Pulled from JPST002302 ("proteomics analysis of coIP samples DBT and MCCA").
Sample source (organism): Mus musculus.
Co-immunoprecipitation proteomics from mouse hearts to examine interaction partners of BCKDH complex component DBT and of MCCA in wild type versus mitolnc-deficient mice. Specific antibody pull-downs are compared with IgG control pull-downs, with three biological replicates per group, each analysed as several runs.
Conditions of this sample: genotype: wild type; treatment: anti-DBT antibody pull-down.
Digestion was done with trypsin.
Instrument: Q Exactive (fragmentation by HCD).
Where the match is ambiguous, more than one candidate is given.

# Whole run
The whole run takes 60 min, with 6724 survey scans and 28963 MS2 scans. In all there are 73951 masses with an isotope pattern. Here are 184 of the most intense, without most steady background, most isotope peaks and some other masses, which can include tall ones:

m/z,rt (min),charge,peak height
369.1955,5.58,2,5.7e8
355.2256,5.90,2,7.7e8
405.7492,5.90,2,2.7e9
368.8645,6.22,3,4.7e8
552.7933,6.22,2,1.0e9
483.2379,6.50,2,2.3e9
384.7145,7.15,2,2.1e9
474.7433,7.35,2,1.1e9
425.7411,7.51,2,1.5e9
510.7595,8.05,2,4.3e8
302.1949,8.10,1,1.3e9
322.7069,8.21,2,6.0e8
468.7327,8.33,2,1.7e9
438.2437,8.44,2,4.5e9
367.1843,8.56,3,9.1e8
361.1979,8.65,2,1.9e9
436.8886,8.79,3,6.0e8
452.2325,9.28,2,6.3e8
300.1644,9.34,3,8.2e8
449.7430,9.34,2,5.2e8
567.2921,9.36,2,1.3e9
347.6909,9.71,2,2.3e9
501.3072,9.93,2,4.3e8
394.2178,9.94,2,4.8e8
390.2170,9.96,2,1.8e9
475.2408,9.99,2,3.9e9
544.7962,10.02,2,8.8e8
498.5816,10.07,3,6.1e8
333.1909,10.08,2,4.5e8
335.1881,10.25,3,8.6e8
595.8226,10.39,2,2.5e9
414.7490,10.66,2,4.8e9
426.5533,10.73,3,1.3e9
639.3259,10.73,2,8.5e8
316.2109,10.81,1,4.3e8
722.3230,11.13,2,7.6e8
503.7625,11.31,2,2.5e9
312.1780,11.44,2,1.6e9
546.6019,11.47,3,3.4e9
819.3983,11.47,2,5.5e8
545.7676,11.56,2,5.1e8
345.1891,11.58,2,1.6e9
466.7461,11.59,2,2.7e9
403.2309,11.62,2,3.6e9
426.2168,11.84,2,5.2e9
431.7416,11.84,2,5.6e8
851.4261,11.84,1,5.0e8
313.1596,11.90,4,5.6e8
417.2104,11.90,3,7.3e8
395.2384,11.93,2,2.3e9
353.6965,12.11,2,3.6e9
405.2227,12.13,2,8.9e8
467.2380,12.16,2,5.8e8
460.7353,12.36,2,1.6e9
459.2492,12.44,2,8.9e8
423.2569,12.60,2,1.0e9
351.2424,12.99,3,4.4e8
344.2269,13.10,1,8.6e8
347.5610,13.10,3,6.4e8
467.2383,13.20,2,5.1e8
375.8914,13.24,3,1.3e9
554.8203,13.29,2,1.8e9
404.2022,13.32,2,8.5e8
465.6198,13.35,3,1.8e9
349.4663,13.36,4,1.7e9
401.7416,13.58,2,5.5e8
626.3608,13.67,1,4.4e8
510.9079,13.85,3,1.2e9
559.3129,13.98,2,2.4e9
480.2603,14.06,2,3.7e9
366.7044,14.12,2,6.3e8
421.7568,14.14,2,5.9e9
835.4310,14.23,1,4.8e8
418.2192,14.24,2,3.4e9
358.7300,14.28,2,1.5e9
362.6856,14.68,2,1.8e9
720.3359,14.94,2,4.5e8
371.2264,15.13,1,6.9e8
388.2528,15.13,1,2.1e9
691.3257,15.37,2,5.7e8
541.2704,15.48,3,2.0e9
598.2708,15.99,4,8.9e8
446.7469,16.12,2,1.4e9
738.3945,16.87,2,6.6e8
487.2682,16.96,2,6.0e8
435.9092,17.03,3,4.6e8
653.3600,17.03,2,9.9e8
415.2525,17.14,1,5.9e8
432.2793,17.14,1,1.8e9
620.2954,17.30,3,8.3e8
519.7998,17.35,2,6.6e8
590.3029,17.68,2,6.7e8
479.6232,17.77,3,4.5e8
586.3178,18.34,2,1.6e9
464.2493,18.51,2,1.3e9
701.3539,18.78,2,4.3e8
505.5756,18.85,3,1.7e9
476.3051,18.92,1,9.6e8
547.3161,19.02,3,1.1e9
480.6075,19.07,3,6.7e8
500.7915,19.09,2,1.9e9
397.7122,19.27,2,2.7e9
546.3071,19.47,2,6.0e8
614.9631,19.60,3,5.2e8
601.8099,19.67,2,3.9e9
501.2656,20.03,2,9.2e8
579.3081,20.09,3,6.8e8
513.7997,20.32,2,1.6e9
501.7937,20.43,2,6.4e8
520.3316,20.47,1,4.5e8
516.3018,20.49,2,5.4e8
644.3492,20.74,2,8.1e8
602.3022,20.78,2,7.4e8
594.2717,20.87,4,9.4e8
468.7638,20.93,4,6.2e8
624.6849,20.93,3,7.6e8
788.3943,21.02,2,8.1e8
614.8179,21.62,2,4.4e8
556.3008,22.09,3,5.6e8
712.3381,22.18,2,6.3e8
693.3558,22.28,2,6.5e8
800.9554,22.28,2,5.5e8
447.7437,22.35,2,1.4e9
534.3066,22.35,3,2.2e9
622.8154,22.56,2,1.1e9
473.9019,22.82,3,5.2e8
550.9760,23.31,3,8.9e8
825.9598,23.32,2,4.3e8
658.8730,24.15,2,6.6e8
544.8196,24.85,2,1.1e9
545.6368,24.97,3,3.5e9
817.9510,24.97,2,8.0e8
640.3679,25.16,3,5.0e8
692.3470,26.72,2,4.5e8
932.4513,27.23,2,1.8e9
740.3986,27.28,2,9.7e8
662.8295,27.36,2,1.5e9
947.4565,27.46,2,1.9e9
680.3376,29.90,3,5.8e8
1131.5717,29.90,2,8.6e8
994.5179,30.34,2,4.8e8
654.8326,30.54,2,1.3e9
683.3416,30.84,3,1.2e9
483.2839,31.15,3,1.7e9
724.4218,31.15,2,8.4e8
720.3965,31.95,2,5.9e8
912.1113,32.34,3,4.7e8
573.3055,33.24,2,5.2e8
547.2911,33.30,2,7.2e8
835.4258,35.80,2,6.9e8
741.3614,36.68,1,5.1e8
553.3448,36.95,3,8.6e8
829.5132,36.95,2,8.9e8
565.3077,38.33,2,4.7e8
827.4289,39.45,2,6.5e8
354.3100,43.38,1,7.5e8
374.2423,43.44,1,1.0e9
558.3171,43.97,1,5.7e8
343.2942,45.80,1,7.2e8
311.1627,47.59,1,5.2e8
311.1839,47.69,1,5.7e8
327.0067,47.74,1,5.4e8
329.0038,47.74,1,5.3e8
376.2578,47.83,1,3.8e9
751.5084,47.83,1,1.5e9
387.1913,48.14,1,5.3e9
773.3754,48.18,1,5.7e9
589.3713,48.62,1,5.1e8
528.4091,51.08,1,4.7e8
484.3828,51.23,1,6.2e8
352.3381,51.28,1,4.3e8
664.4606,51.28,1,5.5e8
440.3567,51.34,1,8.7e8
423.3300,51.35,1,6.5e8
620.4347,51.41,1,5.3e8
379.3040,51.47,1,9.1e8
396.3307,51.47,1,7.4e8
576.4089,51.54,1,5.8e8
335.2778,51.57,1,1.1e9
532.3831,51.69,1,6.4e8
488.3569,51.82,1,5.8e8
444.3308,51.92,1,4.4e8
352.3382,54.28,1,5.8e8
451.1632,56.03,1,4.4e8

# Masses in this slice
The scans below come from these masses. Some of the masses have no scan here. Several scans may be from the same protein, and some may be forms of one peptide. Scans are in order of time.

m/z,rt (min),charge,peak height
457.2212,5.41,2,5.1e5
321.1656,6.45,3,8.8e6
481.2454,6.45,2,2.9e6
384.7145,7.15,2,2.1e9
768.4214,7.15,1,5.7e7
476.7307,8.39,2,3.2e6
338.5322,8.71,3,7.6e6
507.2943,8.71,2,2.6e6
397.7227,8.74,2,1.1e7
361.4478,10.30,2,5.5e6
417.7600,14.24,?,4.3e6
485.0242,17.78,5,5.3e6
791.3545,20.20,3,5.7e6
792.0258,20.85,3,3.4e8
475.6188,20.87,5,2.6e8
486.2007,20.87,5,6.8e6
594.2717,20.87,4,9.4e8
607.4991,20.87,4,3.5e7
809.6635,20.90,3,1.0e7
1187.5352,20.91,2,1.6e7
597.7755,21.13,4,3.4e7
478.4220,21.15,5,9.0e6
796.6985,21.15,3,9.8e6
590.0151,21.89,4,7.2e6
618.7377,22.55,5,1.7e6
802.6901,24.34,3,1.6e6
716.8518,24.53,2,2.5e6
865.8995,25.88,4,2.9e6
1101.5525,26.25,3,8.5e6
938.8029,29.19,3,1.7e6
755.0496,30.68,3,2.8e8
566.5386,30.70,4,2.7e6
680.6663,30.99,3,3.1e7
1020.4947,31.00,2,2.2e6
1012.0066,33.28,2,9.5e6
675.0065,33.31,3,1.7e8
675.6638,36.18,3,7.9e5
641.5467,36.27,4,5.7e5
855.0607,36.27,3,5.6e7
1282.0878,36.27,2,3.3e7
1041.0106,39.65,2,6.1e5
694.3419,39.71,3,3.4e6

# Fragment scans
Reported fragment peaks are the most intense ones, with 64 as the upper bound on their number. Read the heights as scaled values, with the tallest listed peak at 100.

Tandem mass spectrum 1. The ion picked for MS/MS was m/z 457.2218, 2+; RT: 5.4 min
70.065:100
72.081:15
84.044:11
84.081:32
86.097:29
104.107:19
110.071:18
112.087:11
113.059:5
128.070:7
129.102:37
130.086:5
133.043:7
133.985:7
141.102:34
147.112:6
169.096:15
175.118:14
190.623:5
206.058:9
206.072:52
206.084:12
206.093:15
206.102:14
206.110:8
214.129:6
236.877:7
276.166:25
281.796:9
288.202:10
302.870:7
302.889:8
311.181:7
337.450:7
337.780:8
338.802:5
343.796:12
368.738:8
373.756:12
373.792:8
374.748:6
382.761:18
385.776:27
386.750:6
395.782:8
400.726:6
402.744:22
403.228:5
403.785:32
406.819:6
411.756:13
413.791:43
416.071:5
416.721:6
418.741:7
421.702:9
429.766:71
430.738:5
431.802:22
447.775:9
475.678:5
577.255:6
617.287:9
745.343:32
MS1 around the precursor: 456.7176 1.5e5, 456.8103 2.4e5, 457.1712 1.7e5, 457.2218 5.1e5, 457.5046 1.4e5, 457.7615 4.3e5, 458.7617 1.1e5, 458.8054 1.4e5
Peptide: APPAGEDTR, probability 0.98
Protein: Tripartite motif-containing protein 72 (Trim72, Q1XH17)
Fragment assignments: imm P at 70.065, imm E-H2O at 84.044, imm R-NH3 at 112.087, a2 at 141.102, b2 at 169.096, y1 at 175.118, y2 at 276.166, y8 2+ at 421.702, y5 at 577.255, y7 at 745.343

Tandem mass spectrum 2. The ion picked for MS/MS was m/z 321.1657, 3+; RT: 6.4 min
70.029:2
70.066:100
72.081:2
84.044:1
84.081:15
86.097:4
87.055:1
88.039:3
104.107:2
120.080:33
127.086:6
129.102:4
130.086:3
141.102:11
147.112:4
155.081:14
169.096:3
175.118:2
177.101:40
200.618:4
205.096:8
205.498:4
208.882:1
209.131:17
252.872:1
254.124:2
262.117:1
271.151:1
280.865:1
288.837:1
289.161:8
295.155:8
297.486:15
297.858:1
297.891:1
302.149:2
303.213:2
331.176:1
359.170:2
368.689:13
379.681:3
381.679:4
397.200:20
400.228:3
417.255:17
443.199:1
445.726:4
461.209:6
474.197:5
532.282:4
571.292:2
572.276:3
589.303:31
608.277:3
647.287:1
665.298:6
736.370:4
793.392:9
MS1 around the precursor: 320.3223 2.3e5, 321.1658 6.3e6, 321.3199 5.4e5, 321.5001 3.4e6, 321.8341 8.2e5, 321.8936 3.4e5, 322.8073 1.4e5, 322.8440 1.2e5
Peptide: APGFGDNRK, probability 0.99
Protein: 60 kDa heat shock protein, mitochondrial (Hspd1, P63038)
Fragment assignments: imm P at 70.066, imm K-NH3 at 84.081, imm N at 87.055, imm D at 88.039, imm F at 120.080, int PG-CO at 127.086, y1-H2O at 129.102, y1-NH3 at 130.086, a2 at 141.102, y1 at 147.112, int PG at 155.081, b2 at 169.096, int GF-CO at 177.101, y3-NH3 2+ at 200.618, int GF at 205.096, y3 2+ at 209.131, int GFG at 262.117, int NR at 271.151, y5 2+ at 295.155, y8 3+ at 297.486, int PGF at 302.149, y2 at 303.213, int PGFG at 359.170, y6 2+ at 368.689, y7 2+ at 397.200, y3-NH3 at 400.228, y3 at 417.255, int GDNR at 443.199, y8 2+ at 445.726, int PGFGD at 474.197, y4 at 532.282, y5-H2O at 571.292, y5-NH3 at 572.276, y5 at 589.303, y6 at 736.370, y7 at 793.392

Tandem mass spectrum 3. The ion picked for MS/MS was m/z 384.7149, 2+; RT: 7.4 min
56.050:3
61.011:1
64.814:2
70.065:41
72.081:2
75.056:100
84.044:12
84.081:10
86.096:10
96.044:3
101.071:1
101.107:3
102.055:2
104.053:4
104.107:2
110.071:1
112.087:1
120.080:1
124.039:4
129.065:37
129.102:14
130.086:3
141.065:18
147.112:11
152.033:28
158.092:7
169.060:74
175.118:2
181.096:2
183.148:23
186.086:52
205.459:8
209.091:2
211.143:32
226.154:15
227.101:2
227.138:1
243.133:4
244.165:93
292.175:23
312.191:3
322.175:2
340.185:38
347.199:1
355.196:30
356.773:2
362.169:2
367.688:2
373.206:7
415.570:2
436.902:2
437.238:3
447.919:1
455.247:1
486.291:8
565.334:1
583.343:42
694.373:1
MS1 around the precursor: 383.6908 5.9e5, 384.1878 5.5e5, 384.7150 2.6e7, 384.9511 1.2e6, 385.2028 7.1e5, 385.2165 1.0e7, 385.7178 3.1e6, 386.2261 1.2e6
Peptide: GQPLEPK, probability 0.98
Fragment assignments: imm P at 70.065, imm E-H2O at 84.044, imm K-NH3 at 84.081, imm L/I at 86.096, imm Q at 101.071, imm K at 101.107, imm E at 102.055, y1-H2O at 129.102, y1-NH3 at 130.086, y1 at 147.112, a2 at 158.092, b2-NH3 at 169.060, int PL-CO at 183.148, b2 at 186.086, int EP-H2O at 209.091, int PL at 211.143, y2-H2O at 226.154, int EP at 227.101, y2-NH3 at 227.138, int LE at 243.133, y2 at 244.165, y5 2+ at 292.175, int PLE-H2O at 322.175, int PLE at 340.185, y6-H2O 2+ at 347.199, y3-H2O at 355.196, y3 at 373.206, int PLEP at 437.238, y4 at 486.291, y5-H2O at 565.334, y5 at 583.343, y6-NH3 at 694.373

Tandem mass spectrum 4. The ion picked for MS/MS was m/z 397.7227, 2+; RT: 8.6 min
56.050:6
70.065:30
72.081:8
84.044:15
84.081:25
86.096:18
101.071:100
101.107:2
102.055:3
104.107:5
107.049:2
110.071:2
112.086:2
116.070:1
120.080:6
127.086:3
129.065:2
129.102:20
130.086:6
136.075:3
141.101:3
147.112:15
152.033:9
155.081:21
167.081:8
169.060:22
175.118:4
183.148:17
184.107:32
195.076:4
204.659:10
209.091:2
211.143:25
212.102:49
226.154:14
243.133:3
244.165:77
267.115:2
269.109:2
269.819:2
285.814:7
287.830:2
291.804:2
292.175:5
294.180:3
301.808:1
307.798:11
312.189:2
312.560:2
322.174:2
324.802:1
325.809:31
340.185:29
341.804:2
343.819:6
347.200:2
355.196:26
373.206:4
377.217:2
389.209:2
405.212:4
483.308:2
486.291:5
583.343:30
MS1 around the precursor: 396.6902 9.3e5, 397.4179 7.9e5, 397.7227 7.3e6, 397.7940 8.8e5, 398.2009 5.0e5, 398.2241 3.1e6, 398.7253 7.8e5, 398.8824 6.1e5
Against scan 3, this peptide measures about 26.02 Da heavier. Shared peaks include that scan's y1, y2, y3, y4, y5 and y5 2+. Moved by the same mass: that scan's b2 to 212.102.
Peptide: (+26.02)-GQPLEPK, probability 0.85
Fragment assignments: a1 at 56.050, imm P at 70.065, b1 at 84.044, imm K-NH3 at 84.081, imm L/I at 86.096, imm Q at 101.071, imm K at 101.107, imm E at 102.055, y1-H2O at 129.102, y1-NH3 at 130.086, y1 at 147.112, int PL-CO at 183.148, a2 at 184.107, b2-NH3 at 195.076, int PL at 211.143, b2 at 212.102, y2-H2O at 226.154, int LE at 243.133, y2 at 244.165, y5 2+ at 292.175, int PLE-H2O at 322.174, int PLE at 340.185, y6-H2O 2+ at 347.200, y3-H2O at 355.196, y3 at 373.206, prec-NH3 2+ at 389.209, b4-NH3 at 405.212, y4 at 486.291, y5 at 583.343

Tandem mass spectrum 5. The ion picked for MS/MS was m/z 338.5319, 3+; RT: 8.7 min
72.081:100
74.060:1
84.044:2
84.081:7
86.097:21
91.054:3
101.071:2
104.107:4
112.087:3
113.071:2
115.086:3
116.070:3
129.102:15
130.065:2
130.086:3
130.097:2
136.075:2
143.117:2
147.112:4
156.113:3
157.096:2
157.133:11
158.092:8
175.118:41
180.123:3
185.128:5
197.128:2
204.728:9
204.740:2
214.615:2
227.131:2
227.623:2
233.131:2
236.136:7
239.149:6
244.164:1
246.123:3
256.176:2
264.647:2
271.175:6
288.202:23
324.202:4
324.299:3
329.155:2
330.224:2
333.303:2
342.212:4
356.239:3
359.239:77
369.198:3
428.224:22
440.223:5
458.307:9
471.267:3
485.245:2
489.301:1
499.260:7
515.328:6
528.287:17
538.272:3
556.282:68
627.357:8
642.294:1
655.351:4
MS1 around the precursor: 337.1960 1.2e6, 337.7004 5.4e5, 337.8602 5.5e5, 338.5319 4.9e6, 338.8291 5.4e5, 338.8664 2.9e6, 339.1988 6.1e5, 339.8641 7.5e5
Peptide: VRGDAGVALR, probability 0.99
Protein: Tripartite motif-containing protein 72 (Trim72, Q1XH17)
Fragment assignments: imm V at 72.081, imm L/I at 86.097, imm R-NH3 at 112.087, int GV-CO at 129.102, int GV at 157.096, int AL-CO at 157.133, y1-NH3 at 158.092, y1 at 175.118, y3 2+ at 180.123, int AL at 185.128, b4 2+ at 214.615, b2-NH3 at 239.149, b2 at 256.176, y2-NH3 at 271.175, y2 at 288.202, int RGD at 329.155, y3-NH3 at 342.212, y3 at 359.239, b4 at 428.224, y4 at 458.307, a5 at 471.267, b5 at 499.260, y5 at 515.328, a6 at 528.287, b6-H2O at 538.272, b6 at 556.282, a7 at 627.357, b7 at 655.351

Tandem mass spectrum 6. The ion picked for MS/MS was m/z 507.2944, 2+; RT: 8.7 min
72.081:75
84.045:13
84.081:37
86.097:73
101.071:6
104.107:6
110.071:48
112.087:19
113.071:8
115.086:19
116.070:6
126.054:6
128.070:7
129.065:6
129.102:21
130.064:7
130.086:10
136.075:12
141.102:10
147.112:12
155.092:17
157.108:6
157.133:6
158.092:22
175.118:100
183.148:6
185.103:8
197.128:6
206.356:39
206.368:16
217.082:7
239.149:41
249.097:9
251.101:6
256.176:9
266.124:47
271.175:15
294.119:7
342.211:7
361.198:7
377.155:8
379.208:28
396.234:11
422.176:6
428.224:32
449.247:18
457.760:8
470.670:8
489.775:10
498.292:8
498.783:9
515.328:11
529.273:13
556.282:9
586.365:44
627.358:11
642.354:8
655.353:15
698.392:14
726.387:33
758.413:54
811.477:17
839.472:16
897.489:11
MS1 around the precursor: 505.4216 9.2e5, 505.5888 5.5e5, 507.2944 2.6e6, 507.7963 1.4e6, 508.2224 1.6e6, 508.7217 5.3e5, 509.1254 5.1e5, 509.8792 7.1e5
Same neutral mass as scan 5, in a different charge state and at about the same time. Recurring here: scan 5's b2, b4, b6, b7, y1 and y5.
Peptide: VRGDAGVALR, probability 0.99
Protein: Tripartite motif-containing protein 72 (Trim72, Q1XH17)
Fragment assignments: imm V at 72.081, imm L/I at 86.097, int AG-CO at 101.071, imm R-NH3 at 112.087, int AG at 129.065, y1-H2O at 157.108, y1-NH3 at 158.092, y1 at 175.118, b2-NH3 at 239.149, b2 at 256.176, y2-NH3 at 271.175, y3-NH3 at 342.211, b4 at 428.224, y9-NH3 2+ at 449.247, y9 2+ at 457.760, prec-H2O 2+ at 498.292, prec-NH3 2+ at 498.783, y5 at 515.328, b6 at 556.282, y6 at 586.365, a7 at 627.358, b7 at 655.353, a8 at 698.392, b8 at 726.387, y8 at 758.413, a9 at 811.477, b9 at 839.472, y9-NH3 at 897.489

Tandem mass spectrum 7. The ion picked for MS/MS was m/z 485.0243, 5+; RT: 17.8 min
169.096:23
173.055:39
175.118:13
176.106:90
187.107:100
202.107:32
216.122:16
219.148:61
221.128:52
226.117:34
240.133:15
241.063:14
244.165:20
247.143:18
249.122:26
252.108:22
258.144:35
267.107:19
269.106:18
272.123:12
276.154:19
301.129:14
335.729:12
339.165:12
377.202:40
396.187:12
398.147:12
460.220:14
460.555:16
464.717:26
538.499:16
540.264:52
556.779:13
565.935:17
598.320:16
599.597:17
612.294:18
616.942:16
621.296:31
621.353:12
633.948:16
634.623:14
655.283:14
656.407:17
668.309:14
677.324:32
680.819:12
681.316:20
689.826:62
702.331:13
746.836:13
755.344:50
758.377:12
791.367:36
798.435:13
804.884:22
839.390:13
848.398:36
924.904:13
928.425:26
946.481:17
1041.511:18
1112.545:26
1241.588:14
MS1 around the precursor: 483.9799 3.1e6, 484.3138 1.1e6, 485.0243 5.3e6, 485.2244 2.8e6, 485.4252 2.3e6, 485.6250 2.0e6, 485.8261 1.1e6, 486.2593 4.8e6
Peptide: unassigned

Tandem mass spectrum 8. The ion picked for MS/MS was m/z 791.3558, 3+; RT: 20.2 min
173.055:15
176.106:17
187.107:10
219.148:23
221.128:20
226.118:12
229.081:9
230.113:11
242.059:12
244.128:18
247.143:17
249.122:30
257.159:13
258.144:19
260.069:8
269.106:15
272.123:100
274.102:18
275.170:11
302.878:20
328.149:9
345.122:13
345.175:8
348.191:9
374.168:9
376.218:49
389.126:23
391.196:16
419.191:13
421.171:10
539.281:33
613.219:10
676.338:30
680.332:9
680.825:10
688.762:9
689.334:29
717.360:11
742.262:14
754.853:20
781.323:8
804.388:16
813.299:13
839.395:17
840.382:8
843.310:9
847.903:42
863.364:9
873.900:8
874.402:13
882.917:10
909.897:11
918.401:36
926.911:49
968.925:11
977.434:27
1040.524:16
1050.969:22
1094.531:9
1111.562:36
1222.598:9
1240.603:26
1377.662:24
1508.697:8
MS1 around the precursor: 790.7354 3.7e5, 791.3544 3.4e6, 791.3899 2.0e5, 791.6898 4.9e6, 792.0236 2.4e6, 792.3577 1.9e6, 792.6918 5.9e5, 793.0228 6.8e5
Peptide: GDVFTC(+57.02)S(-18.01)VM(+15.99)HEALHNHYTQK, probability 0.85
Fragment assignments: b2 at 173.055, int VF-CO at 219.148, int FT-CO at 221.128, int TQ at 230.113, a3 at 244.128, int VF at 247.143, int FT at 249.122, y2-H2O at 257.159, y2-NH3 at 258.144, b3 at 272.123, y2 at 275.170, int VFT at 348.191, y3 at 376.218, a4 at 391.196, b4 at 419.191, y4 at 539.281, y5 at 676.338, y11-H2O 2+ at 680.332, y11-NH3 2+ at 680.825, y11 2+ at 689.334, y15-NH3 2+ at 918.401, y15 2+ at 926.911, y16-NH3 2+ at 968.925, y16 2+ at 977.434, y8 at 1040.524, y17 2+ at 1050.969, y9-NH3 at 1094.531, y9 at 1111.562, y10-H2O at 1222.598, y10 at 1240.603, y11 at 1377.662

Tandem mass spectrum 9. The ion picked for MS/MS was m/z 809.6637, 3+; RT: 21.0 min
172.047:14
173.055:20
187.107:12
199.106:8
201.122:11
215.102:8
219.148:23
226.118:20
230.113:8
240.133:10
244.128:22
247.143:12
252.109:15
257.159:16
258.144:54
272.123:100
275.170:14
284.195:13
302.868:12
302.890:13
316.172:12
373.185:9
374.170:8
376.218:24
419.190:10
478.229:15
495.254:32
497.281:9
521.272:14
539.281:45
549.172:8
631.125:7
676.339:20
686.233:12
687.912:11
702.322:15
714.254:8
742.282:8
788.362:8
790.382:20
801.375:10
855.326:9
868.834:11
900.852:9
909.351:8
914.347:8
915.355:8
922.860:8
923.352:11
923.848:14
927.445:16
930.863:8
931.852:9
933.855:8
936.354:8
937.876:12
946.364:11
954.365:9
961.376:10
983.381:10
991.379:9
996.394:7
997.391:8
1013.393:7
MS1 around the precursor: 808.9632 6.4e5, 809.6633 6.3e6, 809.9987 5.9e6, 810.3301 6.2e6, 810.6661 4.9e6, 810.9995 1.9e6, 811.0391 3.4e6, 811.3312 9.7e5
Against scan 8, the neutral mass is about 54.92 Da heavier. The peaks in common include that scan's b2, b3, b4, y2, y3, y4 and y5.
Peptide: GDVFTC(+57.02)SVMHEALHNHYTQK with an iron(III) ion in place of three protons (+52.911 Da); the site is not settled, probability 0.90
Fragment assignments: b2 at 173.055, int SV at 187.107, int DV at 215.102, int VF-CO at 219.148, int TQ at 230.113, a3 at 244.128, int VF at 247.143, int HN at 252.109, y2-H2O at 257.159, y2-NH3 at 258.144, b3 at 272.123, y2 at 275.170, y3 at 376.218, b4 at 419.190, y4-H2O at 521.272, y4 at 539.281, y5 at 676.339, y6 at 790.382, y7 at 927.445, y16-NH3 2+ at 996.394

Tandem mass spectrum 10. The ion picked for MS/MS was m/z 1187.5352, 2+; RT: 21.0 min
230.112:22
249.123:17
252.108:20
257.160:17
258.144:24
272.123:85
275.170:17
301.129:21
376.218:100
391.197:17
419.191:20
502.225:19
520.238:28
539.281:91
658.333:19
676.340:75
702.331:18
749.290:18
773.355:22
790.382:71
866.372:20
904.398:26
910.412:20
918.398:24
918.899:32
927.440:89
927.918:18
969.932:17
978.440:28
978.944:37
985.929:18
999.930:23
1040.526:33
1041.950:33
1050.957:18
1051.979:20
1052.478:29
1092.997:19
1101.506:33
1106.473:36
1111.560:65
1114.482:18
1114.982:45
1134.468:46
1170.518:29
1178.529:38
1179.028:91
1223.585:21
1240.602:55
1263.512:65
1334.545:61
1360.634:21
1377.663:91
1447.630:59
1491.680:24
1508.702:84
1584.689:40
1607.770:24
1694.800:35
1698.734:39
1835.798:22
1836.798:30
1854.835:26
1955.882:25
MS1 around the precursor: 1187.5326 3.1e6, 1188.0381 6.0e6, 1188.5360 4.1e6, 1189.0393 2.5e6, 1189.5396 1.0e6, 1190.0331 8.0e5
Compared with scan 9, the neutral mass is about 52.91 Da lighter. Shared peaks include scan 9's b3, b4, y2, y3, y4, y5, y6 and y7.
Peptide: GDVFTC(+57.02)SVMHEALHNHYTQK, probability 0.99
Fragment assignments: int TQ at 230.112, int FT at 249.123, int HN at 252.108, y2-H2O at 257.160, y2-NH3 at 258.144, b3 at 272.123, y2 at 275.170, int HY at 301.129, y3 at 376.218, a4 at 391.197, b4 at 419.191, b5-H2O at 502.225, b5 at 520.238, y4 at 539.281, y5-H2O at 658.333, y5 at 676.340, b7-H2O at 749.290, y6-NH3 at 773.355, y6 at 790.382, b8 at 866.372, y7-NH3 at 910.412, b16 2+ at 918.398, b16 2+ isotope at 918.899, y7 at 927.440, y15 2+ at 927.918, y16-NH3 2+ at 969.932, y16 2+ at 978.440, y16 2+ isotope at 978.944, b17 2+ at 999.930, y8 at 1040.526, y17 2+ at 1051.979, y17 2+ isotope at 1052.478, y18-NH3 2+ at 1092.997, y18 2+ at 1101.506, a10 at 1106.473, y9 at 1111.560, b19 2+ at 1114.482, b19 2+ isotope at 1114.982, b10 at 1134.468, prec-H2O 2+ at 1178.529, prec-NH3 2+ at 1179.028, y10-NH3 at 1223.585, y10 at 1240.602, b11 at 1263.512, b12 at 1334.545, y11-NH3 at 1360.634, y11 at 1377.663, b13 at 1447.630, y12-NH3 at 1491.680, y12 at 1508.702, b14 at 1584.689, y13 at 1607.770, y14 at 1694.800, b15 at 1698.734, b16 at 1835.798, b16 isotope at 1836.798, y15 at 1854.835, y16 at 1955.882

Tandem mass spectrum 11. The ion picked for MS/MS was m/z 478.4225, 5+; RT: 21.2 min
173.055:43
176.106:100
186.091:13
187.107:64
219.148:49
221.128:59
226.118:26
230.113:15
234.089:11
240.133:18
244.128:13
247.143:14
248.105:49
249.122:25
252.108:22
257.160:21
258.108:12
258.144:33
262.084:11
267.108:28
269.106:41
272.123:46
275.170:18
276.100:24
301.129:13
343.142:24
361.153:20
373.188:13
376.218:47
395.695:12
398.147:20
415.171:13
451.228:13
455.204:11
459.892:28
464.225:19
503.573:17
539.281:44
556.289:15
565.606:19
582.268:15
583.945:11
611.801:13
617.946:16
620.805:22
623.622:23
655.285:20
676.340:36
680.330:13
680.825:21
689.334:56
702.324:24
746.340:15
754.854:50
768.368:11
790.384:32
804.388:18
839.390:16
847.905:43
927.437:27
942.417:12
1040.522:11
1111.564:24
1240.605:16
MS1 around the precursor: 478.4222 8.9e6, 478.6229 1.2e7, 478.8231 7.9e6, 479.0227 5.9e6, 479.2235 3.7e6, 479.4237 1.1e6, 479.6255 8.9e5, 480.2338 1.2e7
Against scan 10, the neutral mass is about 14.02 Da heavier. Recurring here: scan 10's y3, y4, y5, y6, y7, y8, y9 and y10.
Peptide: GDVFTC(+71.04)SVMHEALHNHYTQK, probability 0.85
Fragment assignments: b2 at 173.055, int SV at 187.107, int VF-CO at 219.148, int FT-CO at 221.128, y5 3+ at 226.118, int TQ at 230.113, int C(+71.04)S-CO at 234.089, a3 at 244.128, int VF at 247.143, int TC(+71.04)-CO at 248.105, int FT at 249.122, int HN at 252.108, y2-H2O at 257.160, y2-NH3 at 258.144, int C(+71.04)S at 262.084, int HE at 267.108, int MH at 269.106, b3 at 272.123, y2 at 275.170, int TC(+71.04) at 276.100, int HY at 301.129, int C(+71.04)SV-H2O at 343.142, int C(+71.04)SV at 361.153, y3 at 376.218, y6 2+ at 395.695, int MHE at 398.147, int NHY at 415.171, int HEAL at 451.228, int SVMH at 455.204, y11 3+ at 459.892, y7 2+ at 464.225, y12 3+ at 503.573, y4 at 539.281, y9 2+ at 556.289, y14 3+ at 565.606, y10-H2O 2+ at 611.801, y10 2+ at 620.805, y15 3+ at 623.622, y5 at 676.340, y11-H2O 2+ at 680.330, y11-NH3 2+ at 680.825, y11 2+ at 689.334, y12-NH3 2+ at 746.340, y12 2+ at 754.854, y6 at 790.384, y13 2+ at 804.388, y14-NH3 2+ at 839.390, y14 2+ at 847.905, y7 at 927.437, y8 at 1040.522, y9 at 1111.564, y10 at 1240.605

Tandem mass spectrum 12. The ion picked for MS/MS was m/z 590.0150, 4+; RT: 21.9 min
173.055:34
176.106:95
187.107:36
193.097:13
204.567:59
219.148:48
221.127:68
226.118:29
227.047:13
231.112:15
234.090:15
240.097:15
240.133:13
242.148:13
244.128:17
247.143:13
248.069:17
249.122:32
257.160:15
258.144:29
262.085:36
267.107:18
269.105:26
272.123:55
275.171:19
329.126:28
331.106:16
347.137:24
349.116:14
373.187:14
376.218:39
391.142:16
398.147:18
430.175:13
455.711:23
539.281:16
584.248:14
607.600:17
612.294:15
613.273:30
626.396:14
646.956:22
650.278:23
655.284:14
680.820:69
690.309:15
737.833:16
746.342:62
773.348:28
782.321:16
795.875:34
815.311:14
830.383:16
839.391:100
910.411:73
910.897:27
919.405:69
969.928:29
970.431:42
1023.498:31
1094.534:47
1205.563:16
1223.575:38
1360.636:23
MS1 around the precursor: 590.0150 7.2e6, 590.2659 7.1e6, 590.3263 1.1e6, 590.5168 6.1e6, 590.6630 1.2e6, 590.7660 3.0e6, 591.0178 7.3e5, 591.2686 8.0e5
Relative to scan 10, this peptide measures about 17.02 Da lighter. The peaks in common include that scan's b3, y2, y3 and y4. Moved by the same mass: that scan's y6 to 773.348, y7 to 910.411, y8 to 1023.498, y9 to 1094.534, y10 to 1223.575.
Peptide: GDVFTC(+57.02)SVMHEALHN(-17.03)HYTQK, probability 0.70
Fragment assignments: b2 at 173.055, int SV at 187.107, int VF-CO at 219.148, int FT-CO at 221.127, y5 3+ at 226.118, int FT-H2O at 231.112, int TC(+57.02)-CO at 234.090, a3 at 244.128, int VF at 247.143, int C(+57.02)S at 248.069, int FT at 249.122, y2-H2O at 257.160, y2-NH3 at 258.144, int TC(+57.02) at 262.085, int HE at 267.107, int MH at 269.105, b3 at 272.123, y2 at 275.171, int C(+57.02)SV-H2O at 329.126, int TC(+57.02)S-H2O at 331.106, int C(+57.02)SV at 347.137, int TC(+57.02)S at 349.116, y3 at 376.218, int MHE at 398.147, y7 2+ at 455.711, y4 at 539.281, y10 2+ at 612.294, y15 3+ at 613.273, y16 3+ at 646.956, y11 2+ at 680.820, y12-NH3 2+ at 737.833, y12 2+ at 746.342, y6 at 773.348, y13 2+ at 795.875, y14-H2O 2+ at 830.383, y14 2+ at 839.391, y7 at 910.411, y15-NH3 2+ at 910.897, y15 2+ at 919.405, y16 2+ at 969.928, y16 2+ isotope at 970.431, y8 at 1023.498, y9 at 1094.534, y10-H2O at 1205.563, y10 at 1223.575, y11 at 1360.636

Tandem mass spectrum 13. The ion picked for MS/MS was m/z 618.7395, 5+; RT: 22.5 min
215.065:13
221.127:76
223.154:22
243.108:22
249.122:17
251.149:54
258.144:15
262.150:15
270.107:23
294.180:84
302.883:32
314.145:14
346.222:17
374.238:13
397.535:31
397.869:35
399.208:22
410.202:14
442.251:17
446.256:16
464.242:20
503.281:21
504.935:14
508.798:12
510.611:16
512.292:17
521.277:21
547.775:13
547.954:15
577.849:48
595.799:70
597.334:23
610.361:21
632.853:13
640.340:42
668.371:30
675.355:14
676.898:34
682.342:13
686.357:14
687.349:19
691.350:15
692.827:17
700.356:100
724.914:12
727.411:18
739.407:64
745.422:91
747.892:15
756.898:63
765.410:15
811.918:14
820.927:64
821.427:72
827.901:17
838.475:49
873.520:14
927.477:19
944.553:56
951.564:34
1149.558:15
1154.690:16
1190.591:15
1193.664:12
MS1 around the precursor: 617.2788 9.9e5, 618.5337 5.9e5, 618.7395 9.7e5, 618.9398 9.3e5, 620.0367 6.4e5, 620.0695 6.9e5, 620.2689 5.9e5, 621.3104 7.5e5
Peptide: IQQAAATAGLAPIELC(+57.02)DRVSAQFLQLFR picked at isotope +2, probability 0.20; IQQAAATAGLAPIELC(+57.02)DRVSAQFLQ(+0.98)LFR picked at isotope +1, probability 0.10; IQQAAATAGLAPIELC(+57.02)DRVSAQ(+0.98)FLQLFR picked at isotope +1, probability 0.05
Protein: Methionine--tRNA ligase, mitochondrial (Mars2, Q499X9), if the peptide is right
Fragment assignments under the best match: y8-NH3 2+ at 503.281, b5 at 512.292, y13-NH3 2+ at 811.918

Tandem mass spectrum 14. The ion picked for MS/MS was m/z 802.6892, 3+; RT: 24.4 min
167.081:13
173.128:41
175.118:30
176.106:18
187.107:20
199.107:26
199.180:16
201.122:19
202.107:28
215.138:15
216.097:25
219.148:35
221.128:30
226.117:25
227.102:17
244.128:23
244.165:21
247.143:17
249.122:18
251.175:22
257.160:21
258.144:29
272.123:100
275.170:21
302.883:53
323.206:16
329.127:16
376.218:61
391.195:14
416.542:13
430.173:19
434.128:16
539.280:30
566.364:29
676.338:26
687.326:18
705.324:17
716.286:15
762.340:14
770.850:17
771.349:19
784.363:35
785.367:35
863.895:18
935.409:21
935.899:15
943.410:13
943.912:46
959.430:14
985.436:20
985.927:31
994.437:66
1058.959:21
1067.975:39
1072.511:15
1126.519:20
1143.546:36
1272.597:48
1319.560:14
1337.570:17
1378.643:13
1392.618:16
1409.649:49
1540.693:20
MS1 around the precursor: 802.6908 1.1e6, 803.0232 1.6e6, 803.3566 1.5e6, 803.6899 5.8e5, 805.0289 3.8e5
Peptide: GDVFTC(+57.02)SVMHEALH(+15.99)NH(+15.99)YTQK, probability 0.40
Fragment assignments: int SV at 187.107, int VF-CO at 219.148, int FT-CO at 221.128, a3 at 244.128, int VF at 247.143, int FT at 249.122, y2-H2O at 257.160, y2-NH3 at 258.144, b3 at 272.123, y2 at 275.170, y3 at 376.218, y4 at 539.280, y11 2+ at 705.324, y12-NH3 2+ at 762.340, y12 2+ at 770.850, y12 2+ isotope at 771.349, y14 2+ at 863.895, y15-NH3 2+ at 935.409, y15 2+ at 943.912, y7 at 959.430, y16-H2O 2+ at 985.436, y16-NH3 2+ at 985.927, y16 2+ at 994.437, y17-H2O 2+ at 1058.959, y17 2+ at 1067.975, y8 at 1072.511, y9-NH3 at 1126.519, y9 at 1143.546, y10 at 1272.597, y11-NH3 at 1392.618, y11 at 1409.649, y12 at 1540.693

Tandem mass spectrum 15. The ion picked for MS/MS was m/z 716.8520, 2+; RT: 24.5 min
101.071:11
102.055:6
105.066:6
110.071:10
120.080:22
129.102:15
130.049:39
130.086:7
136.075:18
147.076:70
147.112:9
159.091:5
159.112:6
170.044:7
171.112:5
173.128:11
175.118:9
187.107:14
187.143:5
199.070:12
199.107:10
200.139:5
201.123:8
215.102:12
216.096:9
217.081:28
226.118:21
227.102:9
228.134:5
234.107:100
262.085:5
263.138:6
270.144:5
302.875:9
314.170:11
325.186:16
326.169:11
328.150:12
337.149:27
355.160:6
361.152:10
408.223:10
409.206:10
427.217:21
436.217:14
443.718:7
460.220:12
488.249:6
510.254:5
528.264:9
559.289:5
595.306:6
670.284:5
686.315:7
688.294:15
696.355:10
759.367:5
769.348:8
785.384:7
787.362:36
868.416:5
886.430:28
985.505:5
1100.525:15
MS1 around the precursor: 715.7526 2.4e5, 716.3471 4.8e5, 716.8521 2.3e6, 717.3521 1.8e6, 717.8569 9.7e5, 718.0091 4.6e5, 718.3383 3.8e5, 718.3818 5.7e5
Peptide: TPEVTC(+57.02)VVVDVSQ, probability 0.99
Fragment assignments: imm Q at 101.071, imm E at 102.055, y1-NH3 at 130.049, y1 at 147.076, int VS-CO at 159.112, a2 at 171.112, int VT-CO at 173.128, int VS at 187.107, b2 at 199.107, int VT at 201.123, int VD at 215.102, y2-H2O at 216.096, y2-NH3 at 217.081, int PE at 227.102, y2 at 234.107, int TC(+57.02) at 262.085, int VVD at 314.170, int PEV at 326.169, b3 at 328.150, int VTC(+57.02) at 361.152, b4-H2O at 409.206, b4 at 427.217, int VTC(+57.02)V at 460.220, b5-H2O at 510.254, b5 at 528.264, b6-H2O at 670.284, int PEVTC(+57.02)V at 686.315, b6 at 688.294, a7 at 759.367, b7-H2O at 769.348, b7 at 787.362, b8-H2O at 868.416, b8 at 886.430, b9 at 985.505, b10 at 1100.525

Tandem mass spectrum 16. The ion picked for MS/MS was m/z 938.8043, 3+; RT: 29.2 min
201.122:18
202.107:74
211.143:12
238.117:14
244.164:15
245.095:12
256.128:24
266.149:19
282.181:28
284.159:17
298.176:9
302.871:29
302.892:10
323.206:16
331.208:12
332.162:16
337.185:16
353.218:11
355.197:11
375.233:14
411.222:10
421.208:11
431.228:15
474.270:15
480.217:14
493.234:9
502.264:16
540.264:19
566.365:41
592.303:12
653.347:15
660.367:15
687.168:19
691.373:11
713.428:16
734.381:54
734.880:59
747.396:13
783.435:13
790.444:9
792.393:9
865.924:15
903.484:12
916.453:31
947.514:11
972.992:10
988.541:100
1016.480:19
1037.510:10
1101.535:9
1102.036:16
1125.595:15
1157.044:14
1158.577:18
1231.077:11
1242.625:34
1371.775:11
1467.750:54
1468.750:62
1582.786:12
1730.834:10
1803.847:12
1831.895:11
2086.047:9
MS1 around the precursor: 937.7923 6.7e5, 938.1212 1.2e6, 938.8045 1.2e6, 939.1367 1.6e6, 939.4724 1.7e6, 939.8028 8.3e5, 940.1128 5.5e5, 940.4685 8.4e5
Peptide: ALM(+15.99)PALEELTFDPSSAHPSLVVSSSGR, probability 0.90
Protein: Tripartite motif-containing protein 72 (Trim72, Q1XH17)
Fragment assignments: y5-H2O 2+ at 238.117, int PAL at 282.181, int PSL at 298.176, b3 at 332.162, y7-H2O 2+ at 337.185, int PALE at 411.222, int PSSAH at 480.217, y5 at 493.234, int PALEE at 540.264, y6 at 592.303, int PALEEL at 653.347, y7 at 691.373, y15 2+ at 734.381, y15 2+ isotope at 734.880, y10 at 988.541, y21 2+ at 1101.535, y21 2+ isotope at 1102.036, y11 at 1125.595, y15 at 1467.750, y15 isotope at 1468.750, y16 at 1582.786

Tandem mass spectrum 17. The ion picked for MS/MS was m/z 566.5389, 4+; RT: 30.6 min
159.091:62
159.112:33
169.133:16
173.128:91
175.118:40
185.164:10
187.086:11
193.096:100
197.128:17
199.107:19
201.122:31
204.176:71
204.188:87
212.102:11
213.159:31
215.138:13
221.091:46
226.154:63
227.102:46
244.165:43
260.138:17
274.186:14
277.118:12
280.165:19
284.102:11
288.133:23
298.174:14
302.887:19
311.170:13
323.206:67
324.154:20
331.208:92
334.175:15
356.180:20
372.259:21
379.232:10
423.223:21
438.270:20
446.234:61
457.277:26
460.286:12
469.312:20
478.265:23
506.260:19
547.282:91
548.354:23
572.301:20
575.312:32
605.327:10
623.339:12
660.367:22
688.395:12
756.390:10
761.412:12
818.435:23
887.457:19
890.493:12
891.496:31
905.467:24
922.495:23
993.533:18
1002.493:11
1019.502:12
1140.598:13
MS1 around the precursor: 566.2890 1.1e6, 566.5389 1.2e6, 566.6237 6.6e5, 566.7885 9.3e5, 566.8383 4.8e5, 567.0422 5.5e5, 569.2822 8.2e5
Peptide: GYLPEPVTVTWNSGTLTN(+0.98)GVR picked at isotope +1, probability 0.90
Fragment assignments: imm W at 159.091, y1 at 175.118, a2 at 193.096, b2 at 221.091, y2 at 274.186, int PVT-H2O at 280.165, int PVT at 298.174, int PEP at 324.154, y3 at 331.208, b3 at 334.175, int PEPV at 423.223, y4 at 446.234, y5 at 547.282, int PEPVTV at 623.339, y6 at 660.367, b7 at 756.390, y7 at 761.412, y8 at 818.435, y9-H2O at 887.457, y9 at 905.467, y10 at 1019.502

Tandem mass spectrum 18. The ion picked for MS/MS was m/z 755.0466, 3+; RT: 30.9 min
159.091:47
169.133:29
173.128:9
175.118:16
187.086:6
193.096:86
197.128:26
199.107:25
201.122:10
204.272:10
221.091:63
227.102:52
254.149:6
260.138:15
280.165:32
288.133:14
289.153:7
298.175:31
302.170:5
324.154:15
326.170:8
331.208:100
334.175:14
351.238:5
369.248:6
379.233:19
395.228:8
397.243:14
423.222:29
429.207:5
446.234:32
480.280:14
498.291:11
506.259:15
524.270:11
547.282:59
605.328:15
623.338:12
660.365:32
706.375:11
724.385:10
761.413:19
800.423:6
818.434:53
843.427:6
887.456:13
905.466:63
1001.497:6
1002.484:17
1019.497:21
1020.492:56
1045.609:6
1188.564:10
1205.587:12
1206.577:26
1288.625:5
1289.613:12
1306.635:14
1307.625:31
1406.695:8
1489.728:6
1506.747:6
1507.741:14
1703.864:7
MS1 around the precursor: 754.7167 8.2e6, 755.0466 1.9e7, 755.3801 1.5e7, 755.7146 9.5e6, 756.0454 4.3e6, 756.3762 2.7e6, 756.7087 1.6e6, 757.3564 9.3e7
Peptide: GYLPEPVTVTWNSGTLTN(+0.98)GVR picked at isotope +1, probability 0.60; GYLPEPVTVTWN(+0.98)SGTLTN(+0.98)GVR, probability 0.10
Fragment assignments under the best match: imm W at 159.091, int PV-CO at 169.133, int VT-CO at 173.128, y1 at 175.118, a2 at 193.096, int PV at 197.128, int PE-CO at 199.107, int VT at 201.122, b2 at 221.091, int PE at 227.102, int TW-CO at 260.138, int PVT-H2O at 280.165, int TW at 288.133, int PVT at 298.175, int TVT at 302.170, int PEP at 324.154, int EPV at 326.170, y3 at 331.208, b3 at 334.175, int PVTV at 397.243, int PEPV at 423.222, y4-NH3 at 429.207, y4 at 446.234, int PVTVT at 498.291, int PEPVT at 524.270, y5 at 547.282, int PEPVTV at 623.338, y6 at 660.365, y7 at 761.413, y8-H2O at 800.423, y8 at 818.434, y16-NH3 2+ at 843.427, y9-H2O at 887.456, y9 at 905.466, y10-H2O at 1001.497, y10-NH3 at 1002.484, y11-NH3 at 1188.564, y11 at 1205.587, y12-H2O at 1288.625, y12-NH3 at 1289.613, y12 at 1306.635, y14-NH3 at 1489.728, y14 at 1506.747, y14 isotope at 1507.741

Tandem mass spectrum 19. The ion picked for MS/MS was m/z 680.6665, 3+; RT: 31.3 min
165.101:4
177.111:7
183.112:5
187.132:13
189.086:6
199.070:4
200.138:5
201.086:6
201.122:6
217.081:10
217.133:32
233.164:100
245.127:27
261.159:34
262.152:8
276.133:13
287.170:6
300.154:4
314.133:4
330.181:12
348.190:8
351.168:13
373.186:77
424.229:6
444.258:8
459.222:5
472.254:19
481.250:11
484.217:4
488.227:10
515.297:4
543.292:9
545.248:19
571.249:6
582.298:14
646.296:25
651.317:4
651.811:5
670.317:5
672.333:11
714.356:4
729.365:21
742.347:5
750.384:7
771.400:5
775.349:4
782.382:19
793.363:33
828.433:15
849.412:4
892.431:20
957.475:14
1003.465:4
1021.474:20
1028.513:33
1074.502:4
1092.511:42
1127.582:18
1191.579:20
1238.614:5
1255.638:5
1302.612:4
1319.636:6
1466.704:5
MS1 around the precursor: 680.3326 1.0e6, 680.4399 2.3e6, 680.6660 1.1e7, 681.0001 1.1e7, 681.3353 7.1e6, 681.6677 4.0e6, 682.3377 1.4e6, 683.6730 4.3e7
Peptide: FLSQ(+0.98)PFQVAEVFTGHM(+15.99)GK, probability 0.98
Protein: ATP synthase F(1) complex catalytic subunit beta, mitochondrial (Atp5f1b, P56480)
Fragment assignments: int LS-H2O at 183.112, int SQ(+0.98)-CO at 189.086, int SQ(+0.98)-H2O at 199.070, int AE at 201.086, int LS at 201.122, int SQ(+0.98) at 217.081, int PF-CO at 217.133, a2 at 233.164, int PF at 245.127, b2 at 261.159, int FQ at 276.133, y3-CH4SO at 287.170, int VAE at 300.154, int SQ(+0.98)P at 314.133, b3-H2O at 330.181, b3 at 348.190, y3 at 351.168, int PFQ at 373.186, y4-CH4SO at 424.229, b4-H2O at 459.222, int PFQV at 472.254, y5-CH4SO at 481.250, y4 at 488.227, int PFQVA at 543.292, y5 at 545.248, y6-CH4SO at 582.298, y6 at 646.296, y12-H2O 2+ at 651.317, y12-NH3 2+ at 651.811, int PFQVAE at 672.333, y7-CH4SO at 729.365, y14-CH4SO 2+ at 750.384, y7-H2O at 775.349, y14 2+ at 782.382, y7 at 793.363, y8-CH4SO at 828.433, b7 at 849.412, y8 at 892.431, y9-CH4SO at 957.475, y9-H2O at 1003.465, y9 at 1021.474, y10-CH4SO at 1028.513, y10-H2O at 1074.502, y10 at 1092.511, y11-CH4SO at 1127.582, y11 at 1191.579, y12-CH4SO at 1255.638, y12-NH3 at 1302.612, y12 at 1319.636, y13 at 1466.704

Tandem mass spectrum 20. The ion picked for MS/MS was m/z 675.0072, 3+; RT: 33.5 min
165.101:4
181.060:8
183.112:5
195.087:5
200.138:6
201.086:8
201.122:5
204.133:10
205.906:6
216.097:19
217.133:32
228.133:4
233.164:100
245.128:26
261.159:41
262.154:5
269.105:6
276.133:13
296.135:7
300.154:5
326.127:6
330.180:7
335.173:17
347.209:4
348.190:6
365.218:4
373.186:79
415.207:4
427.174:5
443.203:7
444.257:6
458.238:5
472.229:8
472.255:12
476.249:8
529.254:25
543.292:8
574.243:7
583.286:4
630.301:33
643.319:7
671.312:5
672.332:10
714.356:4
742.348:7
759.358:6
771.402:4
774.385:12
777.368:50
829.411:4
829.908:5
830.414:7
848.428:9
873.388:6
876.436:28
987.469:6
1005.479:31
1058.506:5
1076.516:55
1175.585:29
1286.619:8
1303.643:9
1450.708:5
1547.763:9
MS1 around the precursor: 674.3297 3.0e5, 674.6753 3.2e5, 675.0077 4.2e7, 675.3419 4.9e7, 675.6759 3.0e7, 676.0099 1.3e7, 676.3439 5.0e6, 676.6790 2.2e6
Peptide: FLSQPFQVAEVFTGHMGK, probability 0.99
Protein: ATP synthase F(1) complex catalytic subunit beta, mitochondrial (Atp5f1b, P56480)
Fragment assignments: int LS-H2O at 183.112, int GH at 195.087, int QV-CO at 200.138, int AE at 201.086, int LS at 201.122, y2 at 204.133, int SQ at 216.097, int PF-CO at 217.133, int QV at 228.133, a2 at 233.164, int PF at 245.128, b2 at 261.159, int HM at 269.105, int FQ at 276.133, int TGH at 296.135, int VAE at 300.154, int GHM at 326.127, b3-H2O at 330.180, y3 at 335.173, b3 at 348.190, int QPF at 373.186, int TGHM at 427.174, int FTGH at 443.203, b4-H2O at 458.238, y4 at 472.229, int PFQV at 472.255, b4 at 476.249, y5 at 529.254, int PFQVA at 543.292, y6 at 630.301, y12-H2O 2+ at 643.319, int PFQVAE at 672.332, y7-H2O at 759.358, y14 2+ at 774.385, y7 at 777.368, y15-H2O 2+ at 829.411, y15-NH3 2+ at 829.908, b7-H2O at 830.414, b7 at 848.428, y8 at 876.436, y9-H2O at 987.469, y9 at 1005.479, y10-H2O at 1058.506, y10 at 1076.516, y11 at 1175.585, y12-NH3 at 1286.619, y12 at 1303.643, y13 at 1450.708, y14 at 1547.763

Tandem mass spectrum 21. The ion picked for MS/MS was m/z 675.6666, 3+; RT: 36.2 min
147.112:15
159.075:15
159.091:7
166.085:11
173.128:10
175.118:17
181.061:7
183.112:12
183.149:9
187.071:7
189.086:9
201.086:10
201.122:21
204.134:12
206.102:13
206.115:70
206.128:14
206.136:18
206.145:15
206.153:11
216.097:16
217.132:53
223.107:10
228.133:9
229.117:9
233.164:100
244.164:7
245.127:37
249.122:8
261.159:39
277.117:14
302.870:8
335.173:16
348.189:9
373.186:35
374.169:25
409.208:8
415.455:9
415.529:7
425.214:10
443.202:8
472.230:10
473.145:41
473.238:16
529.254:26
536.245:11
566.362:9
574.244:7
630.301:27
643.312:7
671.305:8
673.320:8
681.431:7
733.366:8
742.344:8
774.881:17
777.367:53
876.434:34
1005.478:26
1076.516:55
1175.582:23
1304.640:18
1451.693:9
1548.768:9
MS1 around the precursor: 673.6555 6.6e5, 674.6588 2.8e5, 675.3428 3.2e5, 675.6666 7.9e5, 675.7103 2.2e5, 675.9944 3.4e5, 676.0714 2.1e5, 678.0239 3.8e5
Peptide: FLSQPFQ(+0.98)VAEVFTGHMGK picked at isotope +1, probability 0.90
Protein: ATP synthase F(1) complex catalytic subunit beta, mitochondrial (Atp5f1b, P56480)
Fragment assignments: y1 at 147.112, int TG at 159.075, int LS-CO at 173.128, int LS-H2O at 183.112, int AE at 201.086, int LS at 201.122, y2 at 204.134, int SQ at 216.097, int PF-CO at 217.132, int Q(+0.98)V at 229.117, a2 at 233.164, int PF at 245.127, int FT at 249.122, b2 at 261.159, int FQ(+0.98) at 277.117, y3 at 335.173, b3 at 348.189, int QPF at 373.186, int PFQ(+0.98) at 374.169, int FTGH at 443.202, y4 at 472.230, int PFQ(+0.98)V at 473.238, y5 at 529.254, y6 at 630.301, int PFQ(+0.98)VAE at 673.320, y14 2+ at 774.881, y7 at 777.367, y8 at 876.434, y9 at 1005.478, y10 at 1076.516, y11 at 1175.582, y13 at 1451.693

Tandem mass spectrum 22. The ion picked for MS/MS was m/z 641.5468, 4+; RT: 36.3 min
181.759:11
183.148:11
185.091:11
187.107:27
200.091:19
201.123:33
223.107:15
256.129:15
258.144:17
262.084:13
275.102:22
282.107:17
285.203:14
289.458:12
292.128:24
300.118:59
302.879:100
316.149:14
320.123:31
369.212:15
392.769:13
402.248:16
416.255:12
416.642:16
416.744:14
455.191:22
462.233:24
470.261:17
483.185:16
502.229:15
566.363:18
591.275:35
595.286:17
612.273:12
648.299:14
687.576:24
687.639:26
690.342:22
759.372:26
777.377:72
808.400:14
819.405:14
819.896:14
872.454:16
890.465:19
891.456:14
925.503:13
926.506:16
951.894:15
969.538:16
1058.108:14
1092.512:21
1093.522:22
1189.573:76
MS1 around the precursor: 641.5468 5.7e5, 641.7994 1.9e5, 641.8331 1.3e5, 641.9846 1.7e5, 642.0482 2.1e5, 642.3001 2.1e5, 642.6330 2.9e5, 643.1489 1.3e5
Peptide: SVSLTC(+57.02)MIN(+0.98)GFYPSDISVEWEK, probability 0.90
Fragment assignments: b2 at 187.107, y3-NH3 2+ at 223.107, b3-H2O at 256.129, y2-H2O at 258.144, int PSD-H2O at 282.107, int PSD at 300.118, int SDI at 316.149, int N(+0.98)GF at 320.123, b4-H2O at 369.212, y3 at 462.233, b5-H2O at 470.261, int N(+0.98)GFY at 483.185, int SVEW at 502.229, y4 at 591.275, y10 2+ at 595.286, b6 at 648.299, y5 at 690.342, y6-H2O at 759.372, y6 at 777.377, y7-H2O at 872.454, y7 at 890.465, y9 at 1092.512, y9 isotope at 1093.522, y10 at 1189.573

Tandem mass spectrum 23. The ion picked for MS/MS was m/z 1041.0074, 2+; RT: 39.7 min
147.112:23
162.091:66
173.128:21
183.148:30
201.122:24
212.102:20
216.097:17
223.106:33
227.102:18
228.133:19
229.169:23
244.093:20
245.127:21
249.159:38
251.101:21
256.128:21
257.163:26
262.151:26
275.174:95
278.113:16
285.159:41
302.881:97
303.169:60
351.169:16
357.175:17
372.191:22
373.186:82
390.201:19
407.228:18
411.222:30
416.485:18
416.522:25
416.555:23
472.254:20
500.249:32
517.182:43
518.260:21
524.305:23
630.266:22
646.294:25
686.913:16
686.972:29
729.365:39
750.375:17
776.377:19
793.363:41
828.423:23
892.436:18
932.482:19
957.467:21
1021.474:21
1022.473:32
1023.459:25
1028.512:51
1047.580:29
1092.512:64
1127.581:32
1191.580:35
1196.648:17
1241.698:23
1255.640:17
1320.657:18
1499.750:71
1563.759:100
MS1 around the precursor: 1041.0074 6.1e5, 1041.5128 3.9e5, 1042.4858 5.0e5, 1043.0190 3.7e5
Compared with scan 19, this peptide measures about 41.02 Da heavier. Shared peaks include that scan's y3, y6, y7, y8, y9, y10 and y11.
Peptide: (+42.01)-FLSQPFQVAEVFTGHM(+15.99)GK, probability 0.85
Protein: ATP synthase F(1) complex catalytic subunit beta, mitochondrial (Atp5f1b, P56480)
Fragment assignments: y1 at 147.112, a1 at 162.091, a2 at 275.174, b2-H2O at 285.159, b2 at 303.169, y3 at 351.169, b3-H2O at 372.191, int QPF at 373.186, b3 at 390.201, int PFQV at 472.254, b4-H2O at 500.249, b4 at 518.260, y6 at 646.294, y7-CH4SO at 729.365, y7 at 793.363, y8 at 892.436, y9 at 1021.474, y10-CH4SO at 1028.512, y10 at 1092.512, y11-CH4SO at 1127.581, y11 at 1191.580, y12-CH4SO at 1255.640, y14 at 1563.759

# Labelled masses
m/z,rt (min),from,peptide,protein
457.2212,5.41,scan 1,APPAGEDTR,Trim72
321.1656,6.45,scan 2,APGFGDNRK,Hspd1
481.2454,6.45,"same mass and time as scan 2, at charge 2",APGFGDNRK,Hspd1
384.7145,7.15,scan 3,GQPLEPK,-
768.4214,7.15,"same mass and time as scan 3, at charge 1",GQPLEPK,-
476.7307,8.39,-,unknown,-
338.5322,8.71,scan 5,VRGDAGVALR,Trim72
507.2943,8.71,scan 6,VRGDAGVALR,Trim72
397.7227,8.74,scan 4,(+26.02)-GQPLEPK,-
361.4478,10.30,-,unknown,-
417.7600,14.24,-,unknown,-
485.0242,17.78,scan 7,unknown,-
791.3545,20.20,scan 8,GDVFTC(+57.02)S(-18.01)VM(+15.99)HEALHNHYTQK,-
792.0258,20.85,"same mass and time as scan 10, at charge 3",GDVFTC(+57.02)SVMHEALHNHYTQK,-
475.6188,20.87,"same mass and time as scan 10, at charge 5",GDVFTC(+57.02)SVMHEALHNHYTQK,-
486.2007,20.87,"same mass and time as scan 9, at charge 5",GDVFTC(+57.02)SVMHEALHNHYTQK + an iron(III) ion in place of three protons (+52.911 Da) (site open),-
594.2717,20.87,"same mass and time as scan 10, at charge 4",GDVFTC(+57.02)SVMHEALHNHYTQK,-
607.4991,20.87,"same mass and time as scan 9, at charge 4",GDVFTC(+57.02)SVMHEALHNHYTQK with an iron(III) ion in place of three protons (+52.911 Da); the site is not settled,-
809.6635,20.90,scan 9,"GDVFTC(+57.02)SVMHEALHNHYTQK plus an iron(III) ion in place of three protons (+52.911 Da), site not determined",-
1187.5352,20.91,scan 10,GDVFTC(+57.02)SVMHEALHNHYTQK,-
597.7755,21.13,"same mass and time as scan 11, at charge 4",GDVFTC(+71.04)SVMHEALHNHYTQK,-
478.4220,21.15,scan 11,GDVFTC(+71.04)SVMHEALHNHYTQK,-
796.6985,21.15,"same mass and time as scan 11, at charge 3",GDVFTC(+71.04)SVMHEALHNHYTQK,-
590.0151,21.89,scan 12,GDVFTC(+57.02)SVMHEALHN(-17.03)HYTQK (uncertain),-
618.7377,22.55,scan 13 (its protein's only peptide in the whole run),IQQAAATAGLAPIELC(+57.02)DRVSAQFLQLFR picked at isotope +2 (only a guess),"Mars2, if the peptide is right (rests on one peptide)"
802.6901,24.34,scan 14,GDVFTC(+57.02)SVMHEALH(+15.99)NH(+15.99)YTQK (only a guess),-
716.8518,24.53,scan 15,TPEVTC(+57.02)VVVDVSQ,-
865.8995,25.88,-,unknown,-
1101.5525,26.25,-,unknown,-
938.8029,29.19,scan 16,ALM(+15.99)PALEELTFDPSSAHPSLVVSSSGR,Trim72
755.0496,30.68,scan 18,GYLPEPVTVTWNSGTLTN(+0.98)GVR picked at isotope +1 (uncertain),-
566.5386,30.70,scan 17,GYLPEPVTVTWNSGTLTN(+0.98)GVR picked at isotope +1,-
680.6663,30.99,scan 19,FLSQ(+0.98)PFQVAEVFTGHM(+15.99)GK,Atp5f1b
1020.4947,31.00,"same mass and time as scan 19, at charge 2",FLSQ(+0.98)PFQVAEVFTGHM(+15.99)GK,Atp5f1b
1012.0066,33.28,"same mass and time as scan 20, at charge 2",FLSQPFQVAEVFTGHMGK,Atp5f1b
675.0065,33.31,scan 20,FLSQPFQVAEVFTGHMGK,Atp5f1b
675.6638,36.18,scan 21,FLSQPFQ(+0.98)VAEVFTGHMGK picked at isotope +1,Atp5f1b
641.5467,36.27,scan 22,SVSLTC(+57.02)MIN(+0.98)GFYPSDISVEWEK,-
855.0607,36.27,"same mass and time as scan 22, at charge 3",SVSLTC(+57.02)MIN(+0.98)GFYPSDISVEWEK,-
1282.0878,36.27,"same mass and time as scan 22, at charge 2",SVSLTC(+57.02)MIN(+0.98)GFYPSDISVEWEK,-
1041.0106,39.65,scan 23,(+42.01)-FLSQPFQVAEVFTGHM(+15.99)GK,Atp5f1b
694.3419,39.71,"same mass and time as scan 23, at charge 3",(+42.01)-FLSQPFQVAEVFTGHM(+15.99)GK,Atp5f1b

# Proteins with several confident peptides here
- Scans 1, 5, 6 and 16: 3 peptides of Tripartite motif-containing protein 72 (Trim72, Q1XH17). These scans cover residues 197-206, 283-309 and 318-326 of its 477 residues.